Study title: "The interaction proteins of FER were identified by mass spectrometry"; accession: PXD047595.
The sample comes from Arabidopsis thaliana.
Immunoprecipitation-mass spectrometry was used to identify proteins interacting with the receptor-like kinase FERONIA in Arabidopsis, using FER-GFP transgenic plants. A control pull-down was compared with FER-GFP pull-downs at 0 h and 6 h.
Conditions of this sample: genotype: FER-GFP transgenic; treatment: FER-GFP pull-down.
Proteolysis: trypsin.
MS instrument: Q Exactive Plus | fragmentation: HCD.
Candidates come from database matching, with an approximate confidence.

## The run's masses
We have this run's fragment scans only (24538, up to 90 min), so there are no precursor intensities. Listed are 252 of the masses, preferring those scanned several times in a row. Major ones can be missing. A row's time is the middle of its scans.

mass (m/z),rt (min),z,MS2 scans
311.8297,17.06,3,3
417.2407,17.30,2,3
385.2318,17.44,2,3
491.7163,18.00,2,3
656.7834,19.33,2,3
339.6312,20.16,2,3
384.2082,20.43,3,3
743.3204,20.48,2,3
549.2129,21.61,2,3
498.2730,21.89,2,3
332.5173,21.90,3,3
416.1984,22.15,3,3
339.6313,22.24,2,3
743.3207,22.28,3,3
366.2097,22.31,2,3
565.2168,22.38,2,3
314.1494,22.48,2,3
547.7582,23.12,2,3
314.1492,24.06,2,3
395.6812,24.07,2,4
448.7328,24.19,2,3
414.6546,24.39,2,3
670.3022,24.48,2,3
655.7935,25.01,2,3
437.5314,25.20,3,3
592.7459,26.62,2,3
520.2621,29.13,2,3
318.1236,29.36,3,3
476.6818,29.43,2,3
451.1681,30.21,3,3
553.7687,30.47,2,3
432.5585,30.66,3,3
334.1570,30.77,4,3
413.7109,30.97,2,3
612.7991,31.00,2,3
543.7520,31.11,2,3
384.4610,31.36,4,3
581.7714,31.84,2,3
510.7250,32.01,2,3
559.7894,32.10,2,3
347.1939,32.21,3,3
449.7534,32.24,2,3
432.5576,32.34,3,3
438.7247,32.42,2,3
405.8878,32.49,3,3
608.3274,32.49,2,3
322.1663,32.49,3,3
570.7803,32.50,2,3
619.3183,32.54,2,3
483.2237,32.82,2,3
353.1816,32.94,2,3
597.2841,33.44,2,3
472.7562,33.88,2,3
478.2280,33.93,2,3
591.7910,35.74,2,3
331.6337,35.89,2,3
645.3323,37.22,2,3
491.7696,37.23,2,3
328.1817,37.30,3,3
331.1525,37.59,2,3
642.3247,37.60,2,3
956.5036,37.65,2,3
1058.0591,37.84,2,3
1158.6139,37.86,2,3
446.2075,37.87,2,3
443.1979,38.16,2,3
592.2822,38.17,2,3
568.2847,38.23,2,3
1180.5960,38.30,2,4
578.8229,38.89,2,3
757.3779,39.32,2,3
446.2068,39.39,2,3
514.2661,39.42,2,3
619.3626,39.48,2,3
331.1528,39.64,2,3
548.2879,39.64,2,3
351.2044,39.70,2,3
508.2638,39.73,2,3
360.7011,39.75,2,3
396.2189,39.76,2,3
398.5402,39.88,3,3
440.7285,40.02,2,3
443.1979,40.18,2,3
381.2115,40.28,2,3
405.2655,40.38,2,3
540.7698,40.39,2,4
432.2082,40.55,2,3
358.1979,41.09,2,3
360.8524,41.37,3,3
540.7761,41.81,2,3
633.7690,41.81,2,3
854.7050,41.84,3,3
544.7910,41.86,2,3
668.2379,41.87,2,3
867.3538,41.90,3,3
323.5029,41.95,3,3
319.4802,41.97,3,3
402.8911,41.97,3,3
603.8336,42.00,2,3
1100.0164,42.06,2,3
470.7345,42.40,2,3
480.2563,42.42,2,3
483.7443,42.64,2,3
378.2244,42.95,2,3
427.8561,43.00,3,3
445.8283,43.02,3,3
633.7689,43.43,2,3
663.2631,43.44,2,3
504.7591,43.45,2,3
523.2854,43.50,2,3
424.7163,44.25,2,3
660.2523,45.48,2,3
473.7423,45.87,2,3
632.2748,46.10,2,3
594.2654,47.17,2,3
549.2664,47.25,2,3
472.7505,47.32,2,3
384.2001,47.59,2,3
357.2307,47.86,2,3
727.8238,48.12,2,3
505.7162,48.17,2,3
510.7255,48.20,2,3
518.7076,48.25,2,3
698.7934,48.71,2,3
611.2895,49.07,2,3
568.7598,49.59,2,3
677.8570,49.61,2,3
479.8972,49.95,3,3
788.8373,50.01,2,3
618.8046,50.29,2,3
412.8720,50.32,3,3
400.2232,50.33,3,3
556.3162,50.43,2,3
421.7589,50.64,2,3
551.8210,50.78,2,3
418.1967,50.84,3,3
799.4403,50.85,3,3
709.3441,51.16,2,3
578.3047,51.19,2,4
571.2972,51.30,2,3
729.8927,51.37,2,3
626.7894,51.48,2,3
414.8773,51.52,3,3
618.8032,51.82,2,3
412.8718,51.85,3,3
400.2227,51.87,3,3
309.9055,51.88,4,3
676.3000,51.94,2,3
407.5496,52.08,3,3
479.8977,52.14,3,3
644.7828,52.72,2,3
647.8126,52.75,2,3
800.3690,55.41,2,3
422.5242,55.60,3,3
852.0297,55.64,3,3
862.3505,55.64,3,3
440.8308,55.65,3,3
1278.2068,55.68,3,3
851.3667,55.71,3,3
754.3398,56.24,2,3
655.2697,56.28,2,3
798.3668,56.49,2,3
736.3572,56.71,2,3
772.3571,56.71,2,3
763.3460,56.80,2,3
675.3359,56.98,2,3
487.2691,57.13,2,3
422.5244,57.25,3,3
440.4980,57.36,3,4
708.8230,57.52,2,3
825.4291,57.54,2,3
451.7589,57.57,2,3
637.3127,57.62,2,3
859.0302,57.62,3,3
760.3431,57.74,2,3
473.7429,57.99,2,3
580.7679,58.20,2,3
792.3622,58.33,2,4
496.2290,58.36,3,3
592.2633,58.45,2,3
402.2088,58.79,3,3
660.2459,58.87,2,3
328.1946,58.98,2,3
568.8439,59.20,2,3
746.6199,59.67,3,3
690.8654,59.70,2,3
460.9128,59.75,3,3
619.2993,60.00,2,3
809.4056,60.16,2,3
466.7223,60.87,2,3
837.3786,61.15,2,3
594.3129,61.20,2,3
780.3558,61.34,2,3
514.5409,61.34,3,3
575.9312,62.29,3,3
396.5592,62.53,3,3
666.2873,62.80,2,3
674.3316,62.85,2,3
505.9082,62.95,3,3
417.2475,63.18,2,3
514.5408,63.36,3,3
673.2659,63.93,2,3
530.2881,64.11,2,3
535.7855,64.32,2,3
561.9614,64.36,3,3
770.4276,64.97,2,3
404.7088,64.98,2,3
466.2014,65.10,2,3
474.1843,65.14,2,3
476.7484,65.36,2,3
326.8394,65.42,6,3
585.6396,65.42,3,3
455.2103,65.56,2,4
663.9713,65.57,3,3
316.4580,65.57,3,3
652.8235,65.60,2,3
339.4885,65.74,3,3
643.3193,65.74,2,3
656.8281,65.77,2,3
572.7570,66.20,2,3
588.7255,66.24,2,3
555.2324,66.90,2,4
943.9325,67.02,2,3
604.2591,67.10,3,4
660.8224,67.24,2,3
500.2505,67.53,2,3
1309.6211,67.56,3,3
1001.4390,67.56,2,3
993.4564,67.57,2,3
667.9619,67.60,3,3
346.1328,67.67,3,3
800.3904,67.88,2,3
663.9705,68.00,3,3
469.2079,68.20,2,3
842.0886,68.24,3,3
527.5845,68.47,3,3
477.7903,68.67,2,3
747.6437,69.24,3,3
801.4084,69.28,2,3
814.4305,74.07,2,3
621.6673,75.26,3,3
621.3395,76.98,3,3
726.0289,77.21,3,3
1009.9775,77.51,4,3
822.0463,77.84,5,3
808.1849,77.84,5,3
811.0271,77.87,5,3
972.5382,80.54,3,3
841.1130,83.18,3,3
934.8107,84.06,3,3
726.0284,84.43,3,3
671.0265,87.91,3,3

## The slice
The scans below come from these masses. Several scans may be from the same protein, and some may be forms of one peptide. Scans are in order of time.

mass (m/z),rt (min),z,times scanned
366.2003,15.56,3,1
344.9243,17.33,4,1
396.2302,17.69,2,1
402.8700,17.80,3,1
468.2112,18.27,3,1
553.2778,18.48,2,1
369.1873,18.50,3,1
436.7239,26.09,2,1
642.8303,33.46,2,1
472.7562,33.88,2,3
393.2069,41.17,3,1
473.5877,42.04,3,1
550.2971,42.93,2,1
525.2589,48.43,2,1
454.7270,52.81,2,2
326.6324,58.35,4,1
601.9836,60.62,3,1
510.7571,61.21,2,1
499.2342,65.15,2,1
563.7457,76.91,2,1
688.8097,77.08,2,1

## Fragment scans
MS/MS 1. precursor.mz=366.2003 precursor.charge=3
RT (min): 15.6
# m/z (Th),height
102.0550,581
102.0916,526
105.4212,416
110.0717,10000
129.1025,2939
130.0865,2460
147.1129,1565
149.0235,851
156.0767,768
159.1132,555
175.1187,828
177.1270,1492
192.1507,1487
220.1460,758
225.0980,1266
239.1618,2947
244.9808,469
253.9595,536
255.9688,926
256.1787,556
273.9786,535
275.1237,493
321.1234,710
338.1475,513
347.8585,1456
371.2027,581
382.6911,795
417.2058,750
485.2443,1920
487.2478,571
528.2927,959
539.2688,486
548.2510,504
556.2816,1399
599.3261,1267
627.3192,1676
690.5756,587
Rank 1: VRDNAAHSVK, confident
Ions assigned:
Imm-H	110.07
y1-H2O	129.10
y1-NH3	130.09
b4	485.24
b6	627.32
y1	147.11
b5	556.28
a6	599.33
int HS	225.10
b7++	382.69
b8-H2O++	417.21
b3	371.20
b2	256.18

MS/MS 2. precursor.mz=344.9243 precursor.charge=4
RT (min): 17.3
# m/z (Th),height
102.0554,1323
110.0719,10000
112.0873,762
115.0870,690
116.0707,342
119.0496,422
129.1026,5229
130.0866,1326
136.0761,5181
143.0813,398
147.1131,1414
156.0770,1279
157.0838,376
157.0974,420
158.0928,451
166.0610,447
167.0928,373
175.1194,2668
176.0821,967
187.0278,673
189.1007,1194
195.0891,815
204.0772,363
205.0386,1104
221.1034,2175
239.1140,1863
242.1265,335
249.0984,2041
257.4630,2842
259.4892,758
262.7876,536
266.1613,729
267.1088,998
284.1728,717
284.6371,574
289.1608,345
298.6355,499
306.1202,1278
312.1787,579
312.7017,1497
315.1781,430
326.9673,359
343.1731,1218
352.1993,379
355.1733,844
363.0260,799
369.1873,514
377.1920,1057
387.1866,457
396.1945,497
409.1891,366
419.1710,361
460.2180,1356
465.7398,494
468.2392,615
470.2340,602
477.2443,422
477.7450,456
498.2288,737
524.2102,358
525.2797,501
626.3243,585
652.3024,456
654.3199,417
Rank 1: EHGVPRDEATHK as its M+1 isotope, fairly confident
Ions assigned:
Imm-H	110.07
y1-H2O	129.10
b2-H2O	249.10
a2	239.11
y1	147.11
y1-NH3	130.09
a1	102.06
b3-H2O	306.12
b2	267.11
Imm-R-NH3	112.09
int PRDE	498.23
y2-H2O	266.16
y2	284.17
y8-H2O++	468.24
y5-NH3++	284.64
int PRD	369.19
b7++	396.19
b7-H2O++	387.19
y8++ M+1	477.75
y8++	477.24

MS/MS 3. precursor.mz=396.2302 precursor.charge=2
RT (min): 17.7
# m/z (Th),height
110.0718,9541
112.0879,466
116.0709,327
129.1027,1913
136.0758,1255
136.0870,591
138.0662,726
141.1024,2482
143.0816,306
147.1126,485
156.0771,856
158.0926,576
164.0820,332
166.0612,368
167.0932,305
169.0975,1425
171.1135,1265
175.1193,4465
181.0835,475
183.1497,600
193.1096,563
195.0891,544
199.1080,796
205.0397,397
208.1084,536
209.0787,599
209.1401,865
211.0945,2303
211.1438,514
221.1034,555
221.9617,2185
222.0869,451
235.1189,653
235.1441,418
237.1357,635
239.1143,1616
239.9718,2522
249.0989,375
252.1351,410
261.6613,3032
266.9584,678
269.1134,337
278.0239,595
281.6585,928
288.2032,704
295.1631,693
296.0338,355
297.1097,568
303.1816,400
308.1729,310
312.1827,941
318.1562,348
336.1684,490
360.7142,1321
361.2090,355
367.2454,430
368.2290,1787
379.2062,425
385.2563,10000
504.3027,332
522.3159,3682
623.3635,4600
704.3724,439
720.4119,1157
Rank 1: APTHPIR, confident
Ions assigned:
y3	385.26
Imm-H	110.07
y5	623.36
y1	175.12
y4	522.32
y4++	261.66
a2	141.10
y3-NH3	368.23
int TH	239.11
b2	169.10
y6++	360.71
int PT-CO	171.11
y6	720.41
y5++	312.18
int PT	199.11
y2	288.20
int HP	235.12
int PI-CO	183.15
y1-NH3	158.09
int TH-H2O	221.10
int PI	211.14
int PTH	336.17
Imm-R-NH3	112.09
y3-H2O	367.25
b3-H2O	252.14
y5-H2O++	303.18
int PTH-H2O	318.16
y4-H2O	504.30

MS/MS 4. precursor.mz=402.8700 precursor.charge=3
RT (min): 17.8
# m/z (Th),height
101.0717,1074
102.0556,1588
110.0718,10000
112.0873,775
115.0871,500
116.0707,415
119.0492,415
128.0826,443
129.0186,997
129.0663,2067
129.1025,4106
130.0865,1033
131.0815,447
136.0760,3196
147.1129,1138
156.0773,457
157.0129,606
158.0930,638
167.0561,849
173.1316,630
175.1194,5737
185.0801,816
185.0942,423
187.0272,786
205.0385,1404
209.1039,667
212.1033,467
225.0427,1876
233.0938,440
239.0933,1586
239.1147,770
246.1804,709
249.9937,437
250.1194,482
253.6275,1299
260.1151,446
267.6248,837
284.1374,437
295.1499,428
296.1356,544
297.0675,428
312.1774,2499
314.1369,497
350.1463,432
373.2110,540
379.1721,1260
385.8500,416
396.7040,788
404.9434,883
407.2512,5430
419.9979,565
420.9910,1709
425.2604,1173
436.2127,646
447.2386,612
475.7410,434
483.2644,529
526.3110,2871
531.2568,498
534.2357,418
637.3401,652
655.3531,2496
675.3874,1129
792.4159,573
Rank 1: QQGTHETLHR, confident
Ions assigned:
Imm-H	110.07
y1	175.12
y3-H2O	407.25
y4	526.31
y2	312.18
y5	655.35
Imm-E	102.06
y3	425.26
a1	101.07
b5-H2O++	267.62
y6++	396.70
Imm-R-NH3	112.09
b2-H2O	239.11
y5-H2O	637.34
y1-NH3	158.09
y7++	447.24
y6	792.42
b3-H2O	296.14
y9-NH3++	531.26
y8++	475.74
y2-NH3	295.15
b5-H2O	534.24

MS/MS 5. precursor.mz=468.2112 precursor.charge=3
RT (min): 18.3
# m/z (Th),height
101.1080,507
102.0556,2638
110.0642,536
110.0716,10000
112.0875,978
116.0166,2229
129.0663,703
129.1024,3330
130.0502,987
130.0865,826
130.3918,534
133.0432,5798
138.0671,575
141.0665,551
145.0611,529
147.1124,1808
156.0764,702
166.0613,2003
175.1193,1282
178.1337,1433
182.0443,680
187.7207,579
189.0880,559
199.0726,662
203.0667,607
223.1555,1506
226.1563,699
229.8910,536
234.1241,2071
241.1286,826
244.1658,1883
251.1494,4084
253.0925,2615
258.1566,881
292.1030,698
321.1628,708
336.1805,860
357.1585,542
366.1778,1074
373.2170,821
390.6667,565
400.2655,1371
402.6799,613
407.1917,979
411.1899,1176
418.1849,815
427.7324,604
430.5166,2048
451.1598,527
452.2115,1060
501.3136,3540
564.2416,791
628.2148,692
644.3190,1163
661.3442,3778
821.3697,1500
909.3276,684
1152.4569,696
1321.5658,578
Rank 1: LHDSEC[Carbamidomethyl]C[Carbamidomethyl]TRPK, confident
Ions assigned:
Imm-H	110.07
Imm-C(cam)	133.04
b2	251.15
y5	661.34
y4	501.31
y1-H2O	129.10
Imm-E	102.06
int HD	253.09
y10+++	430.52
y2	244.17
y1	147.11
a2	223.16
y6	821.37
y3	400.27
y6++	411.19
y5-NH3	644.32
b3	366.18
Imm-R-NH3	112.09
int TR	258.16
y1-NH3	130.09
int C[Carbamidomethyl]TR	418.18
b5-H2O	564.24
y2-H2O	226.16
y6-NH3++	402.68
int DS	203.07
Imm-K	101.11

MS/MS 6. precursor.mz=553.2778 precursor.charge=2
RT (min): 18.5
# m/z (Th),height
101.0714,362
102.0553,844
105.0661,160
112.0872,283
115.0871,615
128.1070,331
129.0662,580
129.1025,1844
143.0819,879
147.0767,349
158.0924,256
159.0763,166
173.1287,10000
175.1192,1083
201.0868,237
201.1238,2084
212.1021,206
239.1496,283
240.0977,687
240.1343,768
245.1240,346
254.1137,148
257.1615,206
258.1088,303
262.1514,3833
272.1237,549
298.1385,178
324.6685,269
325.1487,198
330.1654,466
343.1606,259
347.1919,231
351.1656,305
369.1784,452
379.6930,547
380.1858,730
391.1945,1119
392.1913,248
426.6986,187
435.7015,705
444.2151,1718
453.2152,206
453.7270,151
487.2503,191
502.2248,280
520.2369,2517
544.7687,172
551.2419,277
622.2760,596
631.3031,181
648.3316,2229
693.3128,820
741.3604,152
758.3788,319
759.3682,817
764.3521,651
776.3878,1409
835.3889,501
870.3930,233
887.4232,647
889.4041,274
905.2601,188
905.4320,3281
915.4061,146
Rank 1: SIEQKEESR, confident
Ions assigned:
a2	173.13
y2	262.15
y7	905.43
y4	520.24
y5	648.33
b2	201.12
y7-H2O++	444.22
y6	776.39
y3	391.19
y1	175.12
Imm-E	102.06
y6-NH3	759.37
y6-NH3++	380.19
int EQ-H2O	240.10
y7-H2O	887.42
y6-H2O++	379.69
b3	330.17
Imm-Q	101.07
y2-NH3	245.12
y6-H2O	758.38
int EQ	258.11
Imm-R-NH3	112.09
y4-H2O	502.22
y5++	324.67
y1-NH3	158.09
int QK	257.16
y7++	453.22
y5-NH3	631.30
precursor-NH3++	544.77

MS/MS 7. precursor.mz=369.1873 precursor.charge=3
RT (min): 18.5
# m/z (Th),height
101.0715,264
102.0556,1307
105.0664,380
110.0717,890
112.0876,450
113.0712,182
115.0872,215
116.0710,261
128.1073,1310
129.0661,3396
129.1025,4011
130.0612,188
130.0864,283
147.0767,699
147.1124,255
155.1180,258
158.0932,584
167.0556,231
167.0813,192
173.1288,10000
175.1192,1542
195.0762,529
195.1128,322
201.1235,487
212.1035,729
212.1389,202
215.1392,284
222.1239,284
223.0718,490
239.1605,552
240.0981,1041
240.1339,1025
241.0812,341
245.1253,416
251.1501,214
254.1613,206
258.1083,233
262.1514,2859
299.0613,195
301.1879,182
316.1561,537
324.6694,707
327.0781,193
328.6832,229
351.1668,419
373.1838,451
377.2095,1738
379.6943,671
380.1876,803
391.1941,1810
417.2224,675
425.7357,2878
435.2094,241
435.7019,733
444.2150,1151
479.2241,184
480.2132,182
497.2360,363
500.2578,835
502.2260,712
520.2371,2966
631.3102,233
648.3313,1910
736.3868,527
The same neutral mass as scan 6, at another charge and at about the same time. The peaks in common include scan 6's b2, y1, y2, y3, y4, y5 and y5++.
Rank 1: SIEQKEESR, confident
Ions assigned:
a2	173.13
y4	520.24
y2	262.15
y5	648.33
y3	391.19
y1	175.12
Imm-E	102.06
y7-H2O++	444.22
int EQ-H2O	240.10
y6-NH3++	380.19
y4-H2O	502.23
y5++	324.67
y6-H2O++	379.69
y1-NH3	158.09
y5-NH3++	316.16
b2	201.12
y3-H2O	373.18
Imm-R-NH3	112.09
y2-NH3	245.13
Imm-Q	101.07
int EQ	258.11
y5-NH3	631.31

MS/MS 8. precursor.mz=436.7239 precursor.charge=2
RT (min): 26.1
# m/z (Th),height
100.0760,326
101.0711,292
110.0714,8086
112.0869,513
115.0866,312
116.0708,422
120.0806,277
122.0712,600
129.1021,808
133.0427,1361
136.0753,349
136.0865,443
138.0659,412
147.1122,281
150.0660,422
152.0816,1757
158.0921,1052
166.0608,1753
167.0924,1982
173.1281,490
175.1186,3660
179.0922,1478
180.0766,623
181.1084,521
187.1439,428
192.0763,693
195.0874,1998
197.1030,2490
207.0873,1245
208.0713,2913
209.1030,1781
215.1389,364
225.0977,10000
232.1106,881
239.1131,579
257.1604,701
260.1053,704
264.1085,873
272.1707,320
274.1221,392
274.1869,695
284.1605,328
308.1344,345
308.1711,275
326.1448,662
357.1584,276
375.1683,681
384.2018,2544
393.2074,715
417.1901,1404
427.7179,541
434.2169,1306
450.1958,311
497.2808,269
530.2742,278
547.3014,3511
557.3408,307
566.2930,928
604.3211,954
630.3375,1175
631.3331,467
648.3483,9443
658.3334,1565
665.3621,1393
Rank 1: SHTLC[Carbamidomethyl]VR, confident
Ions assigned:
b2	225.10
y5	648.35
Imm-H	110.07
y1	175.12
y4	547.30
y6-H2O++	384.20
a2	197.10
y3-NH3	417.19
Imm-C(cam)	133.04
y3	434.22
b2-H2O	207.09
y5-H2O	630.34
y1-NH3	158.09
int C[Carbamidomethyl]V-CO	232.11
y6++	393.21
int C[Carbamidomethyl]V	260.11
y2-NH3	257.16
y2	274.19
int TLC[Carbamidomethyl]	375.17
b3	326.14
int HT	239.11
precursor-H2O++	427.72
Imm-R-NH3	112.09
int TL-CO	187.14
int LC[Carbamidomethyl]	274.12
int TL	215.14
b3-H2O	308.13
y4-NH3	530.27
int TLC[Carbamidomethyl]-H2O	357.16

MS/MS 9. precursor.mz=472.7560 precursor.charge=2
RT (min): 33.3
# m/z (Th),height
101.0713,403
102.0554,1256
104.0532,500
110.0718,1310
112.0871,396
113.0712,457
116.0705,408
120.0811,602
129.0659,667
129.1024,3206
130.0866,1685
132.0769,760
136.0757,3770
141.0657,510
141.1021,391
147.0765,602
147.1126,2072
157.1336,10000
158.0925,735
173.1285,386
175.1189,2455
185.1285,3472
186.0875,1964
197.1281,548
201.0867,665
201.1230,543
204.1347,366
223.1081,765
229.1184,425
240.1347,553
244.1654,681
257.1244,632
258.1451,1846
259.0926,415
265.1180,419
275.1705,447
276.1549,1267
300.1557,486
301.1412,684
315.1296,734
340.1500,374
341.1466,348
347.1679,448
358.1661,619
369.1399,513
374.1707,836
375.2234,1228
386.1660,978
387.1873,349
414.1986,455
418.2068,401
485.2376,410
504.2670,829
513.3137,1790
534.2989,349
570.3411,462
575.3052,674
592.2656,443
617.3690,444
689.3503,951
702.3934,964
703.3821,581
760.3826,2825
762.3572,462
Rank 1: ALANAEVEK, confident
Ions assigned:
a2	157.13
b2	185.13
y1-H2O	129.10
y7	760.38
y1	147.11
y2-H2O	258.15
y1-NH3	130.09
y2	276.15
Imm-E	102.06
y3	375.22
int ANAE	386.17
y6	689.35
y4	504.27
int NAE	315.13
y5	575.31
int ANA	257.12
int AEV	300.16
int NAEV	414.20

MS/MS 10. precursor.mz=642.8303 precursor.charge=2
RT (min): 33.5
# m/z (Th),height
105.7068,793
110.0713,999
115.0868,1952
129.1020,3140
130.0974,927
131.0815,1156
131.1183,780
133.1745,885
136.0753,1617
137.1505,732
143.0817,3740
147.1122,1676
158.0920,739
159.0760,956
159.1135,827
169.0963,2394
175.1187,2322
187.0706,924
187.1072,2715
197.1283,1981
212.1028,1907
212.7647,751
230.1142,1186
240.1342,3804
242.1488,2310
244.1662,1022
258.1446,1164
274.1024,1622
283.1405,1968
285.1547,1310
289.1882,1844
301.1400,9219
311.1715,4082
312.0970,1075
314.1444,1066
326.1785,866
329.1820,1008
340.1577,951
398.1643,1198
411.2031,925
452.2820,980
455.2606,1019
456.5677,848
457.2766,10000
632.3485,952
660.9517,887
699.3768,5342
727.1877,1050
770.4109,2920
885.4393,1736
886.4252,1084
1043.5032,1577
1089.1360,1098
Rank 1: not identified

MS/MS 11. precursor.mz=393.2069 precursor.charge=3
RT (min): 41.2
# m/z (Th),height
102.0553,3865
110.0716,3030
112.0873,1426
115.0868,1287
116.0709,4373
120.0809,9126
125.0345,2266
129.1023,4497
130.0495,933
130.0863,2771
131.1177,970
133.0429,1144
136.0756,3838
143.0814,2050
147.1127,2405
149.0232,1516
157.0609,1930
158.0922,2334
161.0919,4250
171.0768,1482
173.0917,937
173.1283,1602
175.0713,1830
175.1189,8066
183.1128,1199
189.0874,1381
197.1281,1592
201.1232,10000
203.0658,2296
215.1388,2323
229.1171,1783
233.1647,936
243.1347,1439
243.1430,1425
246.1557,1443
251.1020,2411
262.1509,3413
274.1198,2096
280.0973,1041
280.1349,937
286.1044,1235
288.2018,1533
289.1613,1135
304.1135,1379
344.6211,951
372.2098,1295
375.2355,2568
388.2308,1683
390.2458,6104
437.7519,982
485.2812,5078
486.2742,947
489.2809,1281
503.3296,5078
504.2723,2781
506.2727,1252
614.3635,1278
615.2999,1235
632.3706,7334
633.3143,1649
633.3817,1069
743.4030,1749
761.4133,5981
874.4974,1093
Rank 1: TSDLEEISRK, confident
Ions assigned:
y5	632.37
y3	390.25
y6	761.41
y4	503.33
y1-H2O	129.10
a2	161.09
Imm-E	102.06
y1-NH3	130.09
y1	147.11
y6-H2O	743.40
b2-H2O	171.08
Imm-R-NH3	112.09
b2	189.09
b3	304.11
y6-H2O++	372.21
y5-H2O	614.36
b3-H2O	286.10
y7	874.50
y7++	437.75

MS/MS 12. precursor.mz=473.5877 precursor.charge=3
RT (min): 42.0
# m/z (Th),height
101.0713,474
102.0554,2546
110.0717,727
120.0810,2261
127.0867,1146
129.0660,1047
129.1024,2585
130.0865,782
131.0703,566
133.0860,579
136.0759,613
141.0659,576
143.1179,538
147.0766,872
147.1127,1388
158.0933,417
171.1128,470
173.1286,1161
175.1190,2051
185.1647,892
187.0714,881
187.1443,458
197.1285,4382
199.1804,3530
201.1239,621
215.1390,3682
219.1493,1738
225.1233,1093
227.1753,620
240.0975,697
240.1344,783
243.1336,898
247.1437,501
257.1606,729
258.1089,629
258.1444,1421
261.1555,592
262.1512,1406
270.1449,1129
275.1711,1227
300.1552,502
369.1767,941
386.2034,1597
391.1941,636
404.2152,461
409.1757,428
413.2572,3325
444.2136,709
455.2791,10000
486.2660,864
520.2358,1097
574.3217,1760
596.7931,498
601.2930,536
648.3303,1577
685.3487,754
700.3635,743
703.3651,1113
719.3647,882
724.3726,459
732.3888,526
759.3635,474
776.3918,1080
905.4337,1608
Against scan 6, this peptide measures about 313.20 Da heavier. Shared peaks include scan 6's y1, y2, y3, y4, y5, y6 and y7.
Rank 1: IISSIEQKEESR, confident
Ions assigned:
a2	199.18
Imm-E	102.06
y1	175.12
y7	905.43
y5	648.33
y2	262.15
y4	520.24
y6	776.39
y7-H2O++	444.21
y3	391.19
b2	227.18
y10++	596.79
Imm-Q	101.07
y6-NH3	759.36
y1-NH3	158.09

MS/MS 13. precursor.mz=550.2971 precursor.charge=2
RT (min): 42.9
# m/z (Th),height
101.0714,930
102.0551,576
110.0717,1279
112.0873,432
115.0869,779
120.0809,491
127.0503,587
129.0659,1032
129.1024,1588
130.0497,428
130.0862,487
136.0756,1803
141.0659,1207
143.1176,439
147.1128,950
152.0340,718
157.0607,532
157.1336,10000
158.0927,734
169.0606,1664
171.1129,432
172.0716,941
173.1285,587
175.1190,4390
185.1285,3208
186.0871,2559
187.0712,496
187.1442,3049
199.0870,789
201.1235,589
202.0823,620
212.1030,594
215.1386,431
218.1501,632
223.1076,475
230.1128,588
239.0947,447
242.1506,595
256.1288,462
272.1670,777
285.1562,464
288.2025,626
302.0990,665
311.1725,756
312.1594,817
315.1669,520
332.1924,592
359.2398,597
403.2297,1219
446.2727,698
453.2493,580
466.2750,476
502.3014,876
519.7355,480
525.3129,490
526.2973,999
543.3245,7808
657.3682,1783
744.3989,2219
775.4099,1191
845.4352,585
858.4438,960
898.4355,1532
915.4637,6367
Rank 1: ALGNSNPSALR, confident
Ions assigned:
a2	157.13
y5	543.32
y9	915.46
y1	175.12
b2	185.13
y7	744.40
y6	657.37
y9-NH3	898.44
y5-NH3	526.30
y8	858.44
int GN	172.07
y5++	272.17
y1-NH3	158.09
y4	446.27
y2	288.20
int NS	202.08
y3	359.24
b3	242.15
int NP	212.10
y5-H2O	525.31
int LGN	285.16
int PSA	256.13
int LG-CO	143.12
Imm-R-NH3	112.09
int LG	171.11

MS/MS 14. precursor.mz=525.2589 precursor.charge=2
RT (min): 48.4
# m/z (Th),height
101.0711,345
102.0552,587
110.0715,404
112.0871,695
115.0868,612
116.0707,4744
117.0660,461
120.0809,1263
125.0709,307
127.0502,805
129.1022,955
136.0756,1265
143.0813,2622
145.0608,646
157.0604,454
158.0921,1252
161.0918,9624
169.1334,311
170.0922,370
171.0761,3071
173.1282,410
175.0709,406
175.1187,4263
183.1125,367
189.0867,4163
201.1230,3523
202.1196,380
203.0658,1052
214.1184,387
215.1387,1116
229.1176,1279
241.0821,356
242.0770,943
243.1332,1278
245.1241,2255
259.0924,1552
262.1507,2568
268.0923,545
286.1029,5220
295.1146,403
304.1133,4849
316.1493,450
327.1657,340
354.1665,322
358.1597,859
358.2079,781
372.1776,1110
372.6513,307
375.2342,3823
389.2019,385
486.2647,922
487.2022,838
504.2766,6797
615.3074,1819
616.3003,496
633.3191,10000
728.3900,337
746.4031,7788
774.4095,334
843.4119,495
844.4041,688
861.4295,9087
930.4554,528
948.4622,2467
Against scan 11, the neutral mass is about 128.10 Da lighter. Recurring here: that scan's b2 and b3. Moved by the same mass: scan 11's y3 to 262.15 (y2 here), y4 to 375.23 (y3 here), y5 to 504.28 (y4 here), y6 to 633.32 (y5 here), y7 to 746.40 (y6 here).
Rank 1: TSDLEEISR, confident
Ions assigned:
y5	633.32
a2	161.09
y7	861.43
y6	746.40
y4	504.28
b3-H2O	286.10
b3	304.11
y1	175.12
b2	189.09
y3	375.23
int IS	201.12
b2-H2O	171.08
y2	262.15
y8	948.46
y2-NH3	245.12
y5-H2O	615.31
int EE	259.09
int DL	229.12
int LE	243.13
y1-NH3	158.09
int LE-CO	215.14
int LEE	372.18
int SD	203.07
y4-H2O	486.26
int DLE	358.16
int DLEE	487.20
y3-NH3	358.21
Imm-R-NH3	112.09
y7-NH3	844.40
Imm-E	102.06
y8-H2O	930.46
y7-H2O	843.41
int SDL	316.15
int IS-CO	173.13
int SD-CO	175.07
int IS-H2O	183.11
int EE-H2O	241.08
y6-H2O	728.39
int LEE-H2O	354.17

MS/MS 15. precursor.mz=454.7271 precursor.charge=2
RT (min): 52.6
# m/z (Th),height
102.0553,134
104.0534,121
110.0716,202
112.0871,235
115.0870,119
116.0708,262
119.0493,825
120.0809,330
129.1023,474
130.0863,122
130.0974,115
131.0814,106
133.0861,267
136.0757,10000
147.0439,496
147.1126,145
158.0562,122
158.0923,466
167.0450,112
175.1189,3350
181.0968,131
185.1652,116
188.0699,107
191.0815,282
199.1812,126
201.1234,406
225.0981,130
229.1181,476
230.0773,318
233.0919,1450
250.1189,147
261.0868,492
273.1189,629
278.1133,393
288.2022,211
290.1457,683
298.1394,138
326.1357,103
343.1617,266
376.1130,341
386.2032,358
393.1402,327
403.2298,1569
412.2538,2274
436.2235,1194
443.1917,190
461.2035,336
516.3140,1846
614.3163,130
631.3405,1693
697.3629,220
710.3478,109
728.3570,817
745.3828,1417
Rank 1: YNDLLDR, confident
Ions assigned:
Imm-Y	136.08
y1	175.12
y4	516.31
y5	631.34
y3	403.23
y6	745.38
y6-NH3	728.36
y2	290.15
y2-NH3	273.12
b2-NH3	261.09
int DL	229.12
y1-NH3	158.09
int DL-CO	201.12
b2	278.11
y3-NH3	386.20
b3-NH3	376.11
b3	393.14
int ND	230.08
int NDL	343.16
Imm-R-NH3	112.09
a2	250.12
y5-NH3	614.32

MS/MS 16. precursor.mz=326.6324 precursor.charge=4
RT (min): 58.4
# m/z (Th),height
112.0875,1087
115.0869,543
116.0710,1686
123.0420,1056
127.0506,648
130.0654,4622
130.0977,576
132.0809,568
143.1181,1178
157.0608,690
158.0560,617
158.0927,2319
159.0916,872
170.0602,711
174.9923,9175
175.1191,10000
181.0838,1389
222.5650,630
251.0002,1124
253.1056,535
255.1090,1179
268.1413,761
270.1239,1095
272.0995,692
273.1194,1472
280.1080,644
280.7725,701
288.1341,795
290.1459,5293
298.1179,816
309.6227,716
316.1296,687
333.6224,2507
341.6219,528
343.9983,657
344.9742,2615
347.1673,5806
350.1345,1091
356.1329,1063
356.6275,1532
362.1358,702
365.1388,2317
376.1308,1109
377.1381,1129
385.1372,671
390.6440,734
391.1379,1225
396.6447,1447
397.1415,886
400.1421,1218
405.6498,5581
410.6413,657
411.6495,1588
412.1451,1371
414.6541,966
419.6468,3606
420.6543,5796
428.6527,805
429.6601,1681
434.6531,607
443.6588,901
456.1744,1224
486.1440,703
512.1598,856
Rank 1: none found

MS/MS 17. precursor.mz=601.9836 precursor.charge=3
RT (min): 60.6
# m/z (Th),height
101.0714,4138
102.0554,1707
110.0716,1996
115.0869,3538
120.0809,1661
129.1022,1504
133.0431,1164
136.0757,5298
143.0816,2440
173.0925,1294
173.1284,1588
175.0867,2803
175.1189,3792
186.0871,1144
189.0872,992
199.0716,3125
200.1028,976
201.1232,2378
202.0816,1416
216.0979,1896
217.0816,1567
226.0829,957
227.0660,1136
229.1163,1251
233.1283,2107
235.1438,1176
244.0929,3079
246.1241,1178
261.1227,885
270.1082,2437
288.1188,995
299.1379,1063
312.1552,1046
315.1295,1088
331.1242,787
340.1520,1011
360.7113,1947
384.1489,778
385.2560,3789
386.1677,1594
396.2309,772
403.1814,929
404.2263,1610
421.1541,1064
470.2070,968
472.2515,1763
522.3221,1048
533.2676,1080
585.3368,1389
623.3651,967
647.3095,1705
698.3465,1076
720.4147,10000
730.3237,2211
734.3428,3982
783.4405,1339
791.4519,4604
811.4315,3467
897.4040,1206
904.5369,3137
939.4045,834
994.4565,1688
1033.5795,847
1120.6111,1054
Against scan 3, the neutral mass is about 1012.48 Da heavier. The peaks in common include scan 3's y1, y3, y5, y6 and y6++.
Rank 1: AAQDIANSELAPTHPIR, confident
Ions assigned:
y6	720.41
y7	791.45
Imm-Q	101.07
y1	175.12
y3	385.26
a2	115.09
y8	904.54
b2	143.08
Imm-H	110.07
y6++	360.71
Imm-E	102.06
b4	386.17
int AQD	315.13
y10	1120.61
y5	623.37
y9	1033.58
int NSE	331.12
y7++	396.23
Likely co-fragmented peptide: LSDRLPEPYSNESAAR, 3+, precursor 602.30. Ions: b2 201.12, y4 404.23, b4 472.25, y5 533.27, b5 585.34, y6 647.31, y7 734.34, b7 811.43, y8 897.40, y9 994.46

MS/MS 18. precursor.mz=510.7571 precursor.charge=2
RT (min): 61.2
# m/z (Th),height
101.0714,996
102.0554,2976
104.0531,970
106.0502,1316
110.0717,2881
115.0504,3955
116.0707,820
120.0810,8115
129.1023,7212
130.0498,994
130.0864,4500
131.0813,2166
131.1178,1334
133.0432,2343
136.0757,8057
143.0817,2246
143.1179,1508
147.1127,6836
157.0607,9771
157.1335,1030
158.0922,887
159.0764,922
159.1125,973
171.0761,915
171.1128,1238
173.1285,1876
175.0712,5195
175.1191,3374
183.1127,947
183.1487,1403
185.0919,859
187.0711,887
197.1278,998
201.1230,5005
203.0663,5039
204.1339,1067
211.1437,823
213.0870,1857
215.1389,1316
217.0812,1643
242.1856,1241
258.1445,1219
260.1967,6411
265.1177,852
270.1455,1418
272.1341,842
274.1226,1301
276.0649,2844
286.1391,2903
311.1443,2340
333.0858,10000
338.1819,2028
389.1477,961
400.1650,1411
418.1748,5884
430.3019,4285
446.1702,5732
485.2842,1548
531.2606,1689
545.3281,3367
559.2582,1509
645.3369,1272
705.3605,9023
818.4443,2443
Rank 1: SDIC[Carbamidomethyl]DGILK, confident
Ions assigned:
int C[Carbamidomethyl]DG	333.09
y6	705.36
y1-H2O	129.10
y1	147.11
y2	260.20
int IC[Carbamidomethyl]DG	446.17
a2	175.07
b2	203.07
y1-NH3	130.09
y4	430.30
y5	545.33
int DGI	286.14
y7	818.44
Imm-C(cam)	133.04
y2-H2O	242.19
int DIC[Carbamidomethyl]	389.15

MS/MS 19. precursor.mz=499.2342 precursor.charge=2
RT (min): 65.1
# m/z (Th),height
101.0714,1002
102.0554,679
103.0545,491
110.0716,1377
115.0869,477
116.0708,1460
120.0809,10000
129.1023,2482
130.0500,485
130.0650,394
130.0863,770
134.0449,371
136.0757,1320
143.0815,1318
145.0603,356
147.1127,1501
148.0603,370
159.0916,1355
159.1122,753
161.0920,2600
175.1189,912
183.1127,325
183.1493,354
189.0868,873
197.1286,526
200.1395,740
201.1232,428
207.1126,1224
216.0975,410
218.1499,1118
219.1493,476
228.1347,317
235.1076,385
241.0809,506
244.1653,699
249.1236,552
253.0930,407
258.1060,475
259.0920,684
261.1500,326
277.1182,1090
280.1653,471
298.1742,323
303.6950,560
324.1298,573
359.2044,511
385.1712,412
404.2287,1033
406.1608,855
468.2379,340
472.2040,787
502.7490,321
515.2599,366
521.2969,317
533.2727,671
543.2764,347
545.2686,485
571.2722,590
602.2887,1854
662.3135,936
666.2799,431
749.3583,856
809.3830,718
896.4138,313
Rank 1: TSFEEWAK, confident
Ions assigned:
Imm-F	120.08
a2	161.09
y1-H2O	129.10
y1	147.11
Imm-W	159.09
int SF-CO	207.11
y2	218.15
int FE	277.12
y3	404.23
y5	662.31
b2	189.09
int FEE	406.16
y1-NH3	130.09
y2-H2O	200.14
y6	809.38
int EE	259.09
Imm-E	102.06
y4	533.27
int FE-CO	249.12
int EE-H2O	241.08
y2-NH3	201.12
int SF	235.11
y4-H2O	515.26
y7	896.41

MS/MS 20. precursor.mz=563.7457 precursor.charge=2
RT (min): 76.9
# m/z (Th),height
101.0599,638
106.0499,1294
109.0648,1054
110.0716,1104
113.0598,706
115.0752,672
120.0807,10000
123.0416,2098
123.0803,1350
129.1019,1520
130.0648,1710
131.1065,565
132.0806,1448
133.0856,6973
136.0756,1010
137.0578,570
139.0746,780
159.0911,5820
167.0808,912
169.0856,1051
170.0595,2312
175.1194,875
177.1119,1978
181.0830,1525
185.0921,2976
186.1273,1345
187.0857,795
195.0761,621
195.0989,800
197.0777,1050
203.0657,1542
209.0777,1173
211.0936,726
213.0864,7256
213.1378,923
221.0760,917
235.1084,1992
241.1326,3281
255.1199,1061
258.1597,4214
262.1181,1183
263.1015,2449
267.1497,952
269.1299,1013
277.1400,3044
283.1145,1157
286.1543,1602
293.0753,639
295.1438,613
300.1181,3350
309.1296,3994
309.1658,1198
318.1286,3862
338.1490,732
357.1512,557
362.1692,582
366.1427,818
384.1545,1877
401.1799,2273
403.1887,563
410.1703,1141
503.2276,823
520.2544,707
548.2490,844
Rank 1: WVDFFNPDS, confident
Ions assigned:
Imm-F	120.08
Imm-W	159.09
a2	258.16
y3	318.13
y3-H2O	300.12
b3	401.18
b2	286.15
y2-H2O	203.07
y1	106.05
int DFF	410.17
y2	221.08
b4	548.25
a4	520.25
int VDF	362.17

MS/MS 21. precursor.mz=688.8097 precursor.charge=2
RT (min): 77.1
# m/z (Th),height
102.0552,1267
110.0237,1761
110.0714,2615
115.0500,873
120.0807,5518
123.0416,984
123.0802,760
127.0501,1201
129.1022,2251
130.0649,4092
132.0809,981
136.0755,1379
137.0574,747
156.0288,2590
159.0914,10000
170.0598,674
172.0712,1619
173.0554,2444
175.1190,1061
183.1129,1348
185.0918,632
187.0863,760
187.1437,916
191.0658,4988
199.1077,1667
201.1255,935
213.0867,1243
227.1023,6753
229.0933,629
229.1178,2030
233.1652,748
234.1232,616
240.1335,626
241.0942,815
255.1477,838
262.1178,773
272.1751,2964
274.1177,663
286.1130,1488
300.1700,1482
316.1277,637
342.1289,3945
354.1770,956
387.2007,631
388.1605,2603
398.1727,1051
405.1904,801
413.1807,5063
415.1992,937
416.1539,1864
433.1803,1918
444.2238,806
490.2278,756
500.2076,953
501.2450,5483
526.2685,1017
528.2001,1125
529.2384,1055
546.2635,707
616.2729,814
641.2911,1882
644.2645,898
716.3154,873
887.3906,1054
Rank 1: GGGNFLDPEWLDG, confident
Ions assigned:
Imm-W	159.09
Imm-F	120.08
int PEW	413.18
y2	191.07
int DPE	342.13
y2-H2O	173.06
b5	433.18
int PEWLD	641.29
b5-NH3	416.15
b3	172.07
b4	286.11
Imm-E	102.06
b6-NH3	529.24
b9	887.39
int WLD	415.20
b7-NH3	644.26
b2	115.05
y6	716.32
y4	490.23
b6	546.26
int GGN	229.09

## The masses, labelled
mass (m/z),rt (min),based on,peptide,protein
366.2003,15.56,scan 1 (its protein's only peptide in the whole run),VRDNAAHSVK,THRRS (rests on one peptide)
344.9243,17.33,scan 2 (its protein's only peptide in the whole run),EHGVPRDEATHK as its M+1 isotope,At2g36290 (Q84VY8) (rests on one peptide)
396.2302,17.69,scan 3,APTHPIR,GRF1 (or a close relative)
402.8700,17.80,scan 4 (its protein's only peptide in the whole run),QQGTHETLHR,At2g36290 (Q84VY8) (rests on one peptide)
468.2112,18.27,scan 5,LHDSEC[Carbamidomethyl]C[Carbamidomethyl]TRPK,CYP71B6
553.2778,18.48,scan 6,SIEQKEESR,GRF1 (or a close relative)
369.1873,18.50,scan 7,SIEQKEESR,GRF1 (or a close relative)
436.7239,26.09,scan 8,SHTLC[Carbamidomethyl]VR,RPL37A (or a close relative)
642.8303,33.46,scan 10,unlabelled,-
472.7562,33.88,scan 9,ALANAEVEK,PPI1
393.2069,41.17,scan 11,TSDLEEISRK,psaA
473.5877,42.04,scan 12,IISSIEQKEESR,GRF1 (or a close relative)
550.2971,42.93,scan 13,ALGNSNPSALR,CDC48A (or a close relative)
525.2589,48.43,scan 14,TSDLEEISR,psaA
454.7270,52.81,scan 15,YNDLLDR,psaA
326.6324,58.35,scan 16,unlabelled,-
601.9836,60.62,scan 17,AAQDIANSELAPTHPIR,GRF1
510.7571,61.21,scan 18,SDIC[Carbamidomethyl]DGILK,GRF1
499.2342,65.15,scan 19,TSFEEWAK,psaA
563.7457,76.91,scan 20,WVDFFNPDS,"Chlorophyll a-b binding protein, chloroplastic (A0A654EA44)"
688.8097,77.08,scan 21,GGGNFLDPEWLDG,"Chlorophyll a-b binding protein, chloroplastic (A0A654EA44)"

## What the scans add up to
- Scans 2 and 4: 2 peptides of At2g36290 (At2g36290, Q84VY8). These scans cover residues 96-107 and 294-303 of its 390 residues.
- Scans 3, 6, 7, 12, 17 and 18: 5 peptides of 14-3-3-like protein GF14 chi (GRF1, P42643). These scans cover residues 70-81, 102-110 and 162-178 of its 267 residues. 3 of the peptides could also come from a close relative.
- Scans 11, 14, 15 and 19: 4 peptides of Photosystem I P700 chlorophyll a apoprotein A1 (psaA, P56766). These scans cover residues 21-28, 60-69 and 420-426 of its 750 residues.
- Scans 20 and 21: 2 peptides of Chlorophyll a-b binding protein, chloroplastic (AN1_LOCUS1714, A0A654EA44). These scans cover residues 63-75 and 161-169 of its 258 residues.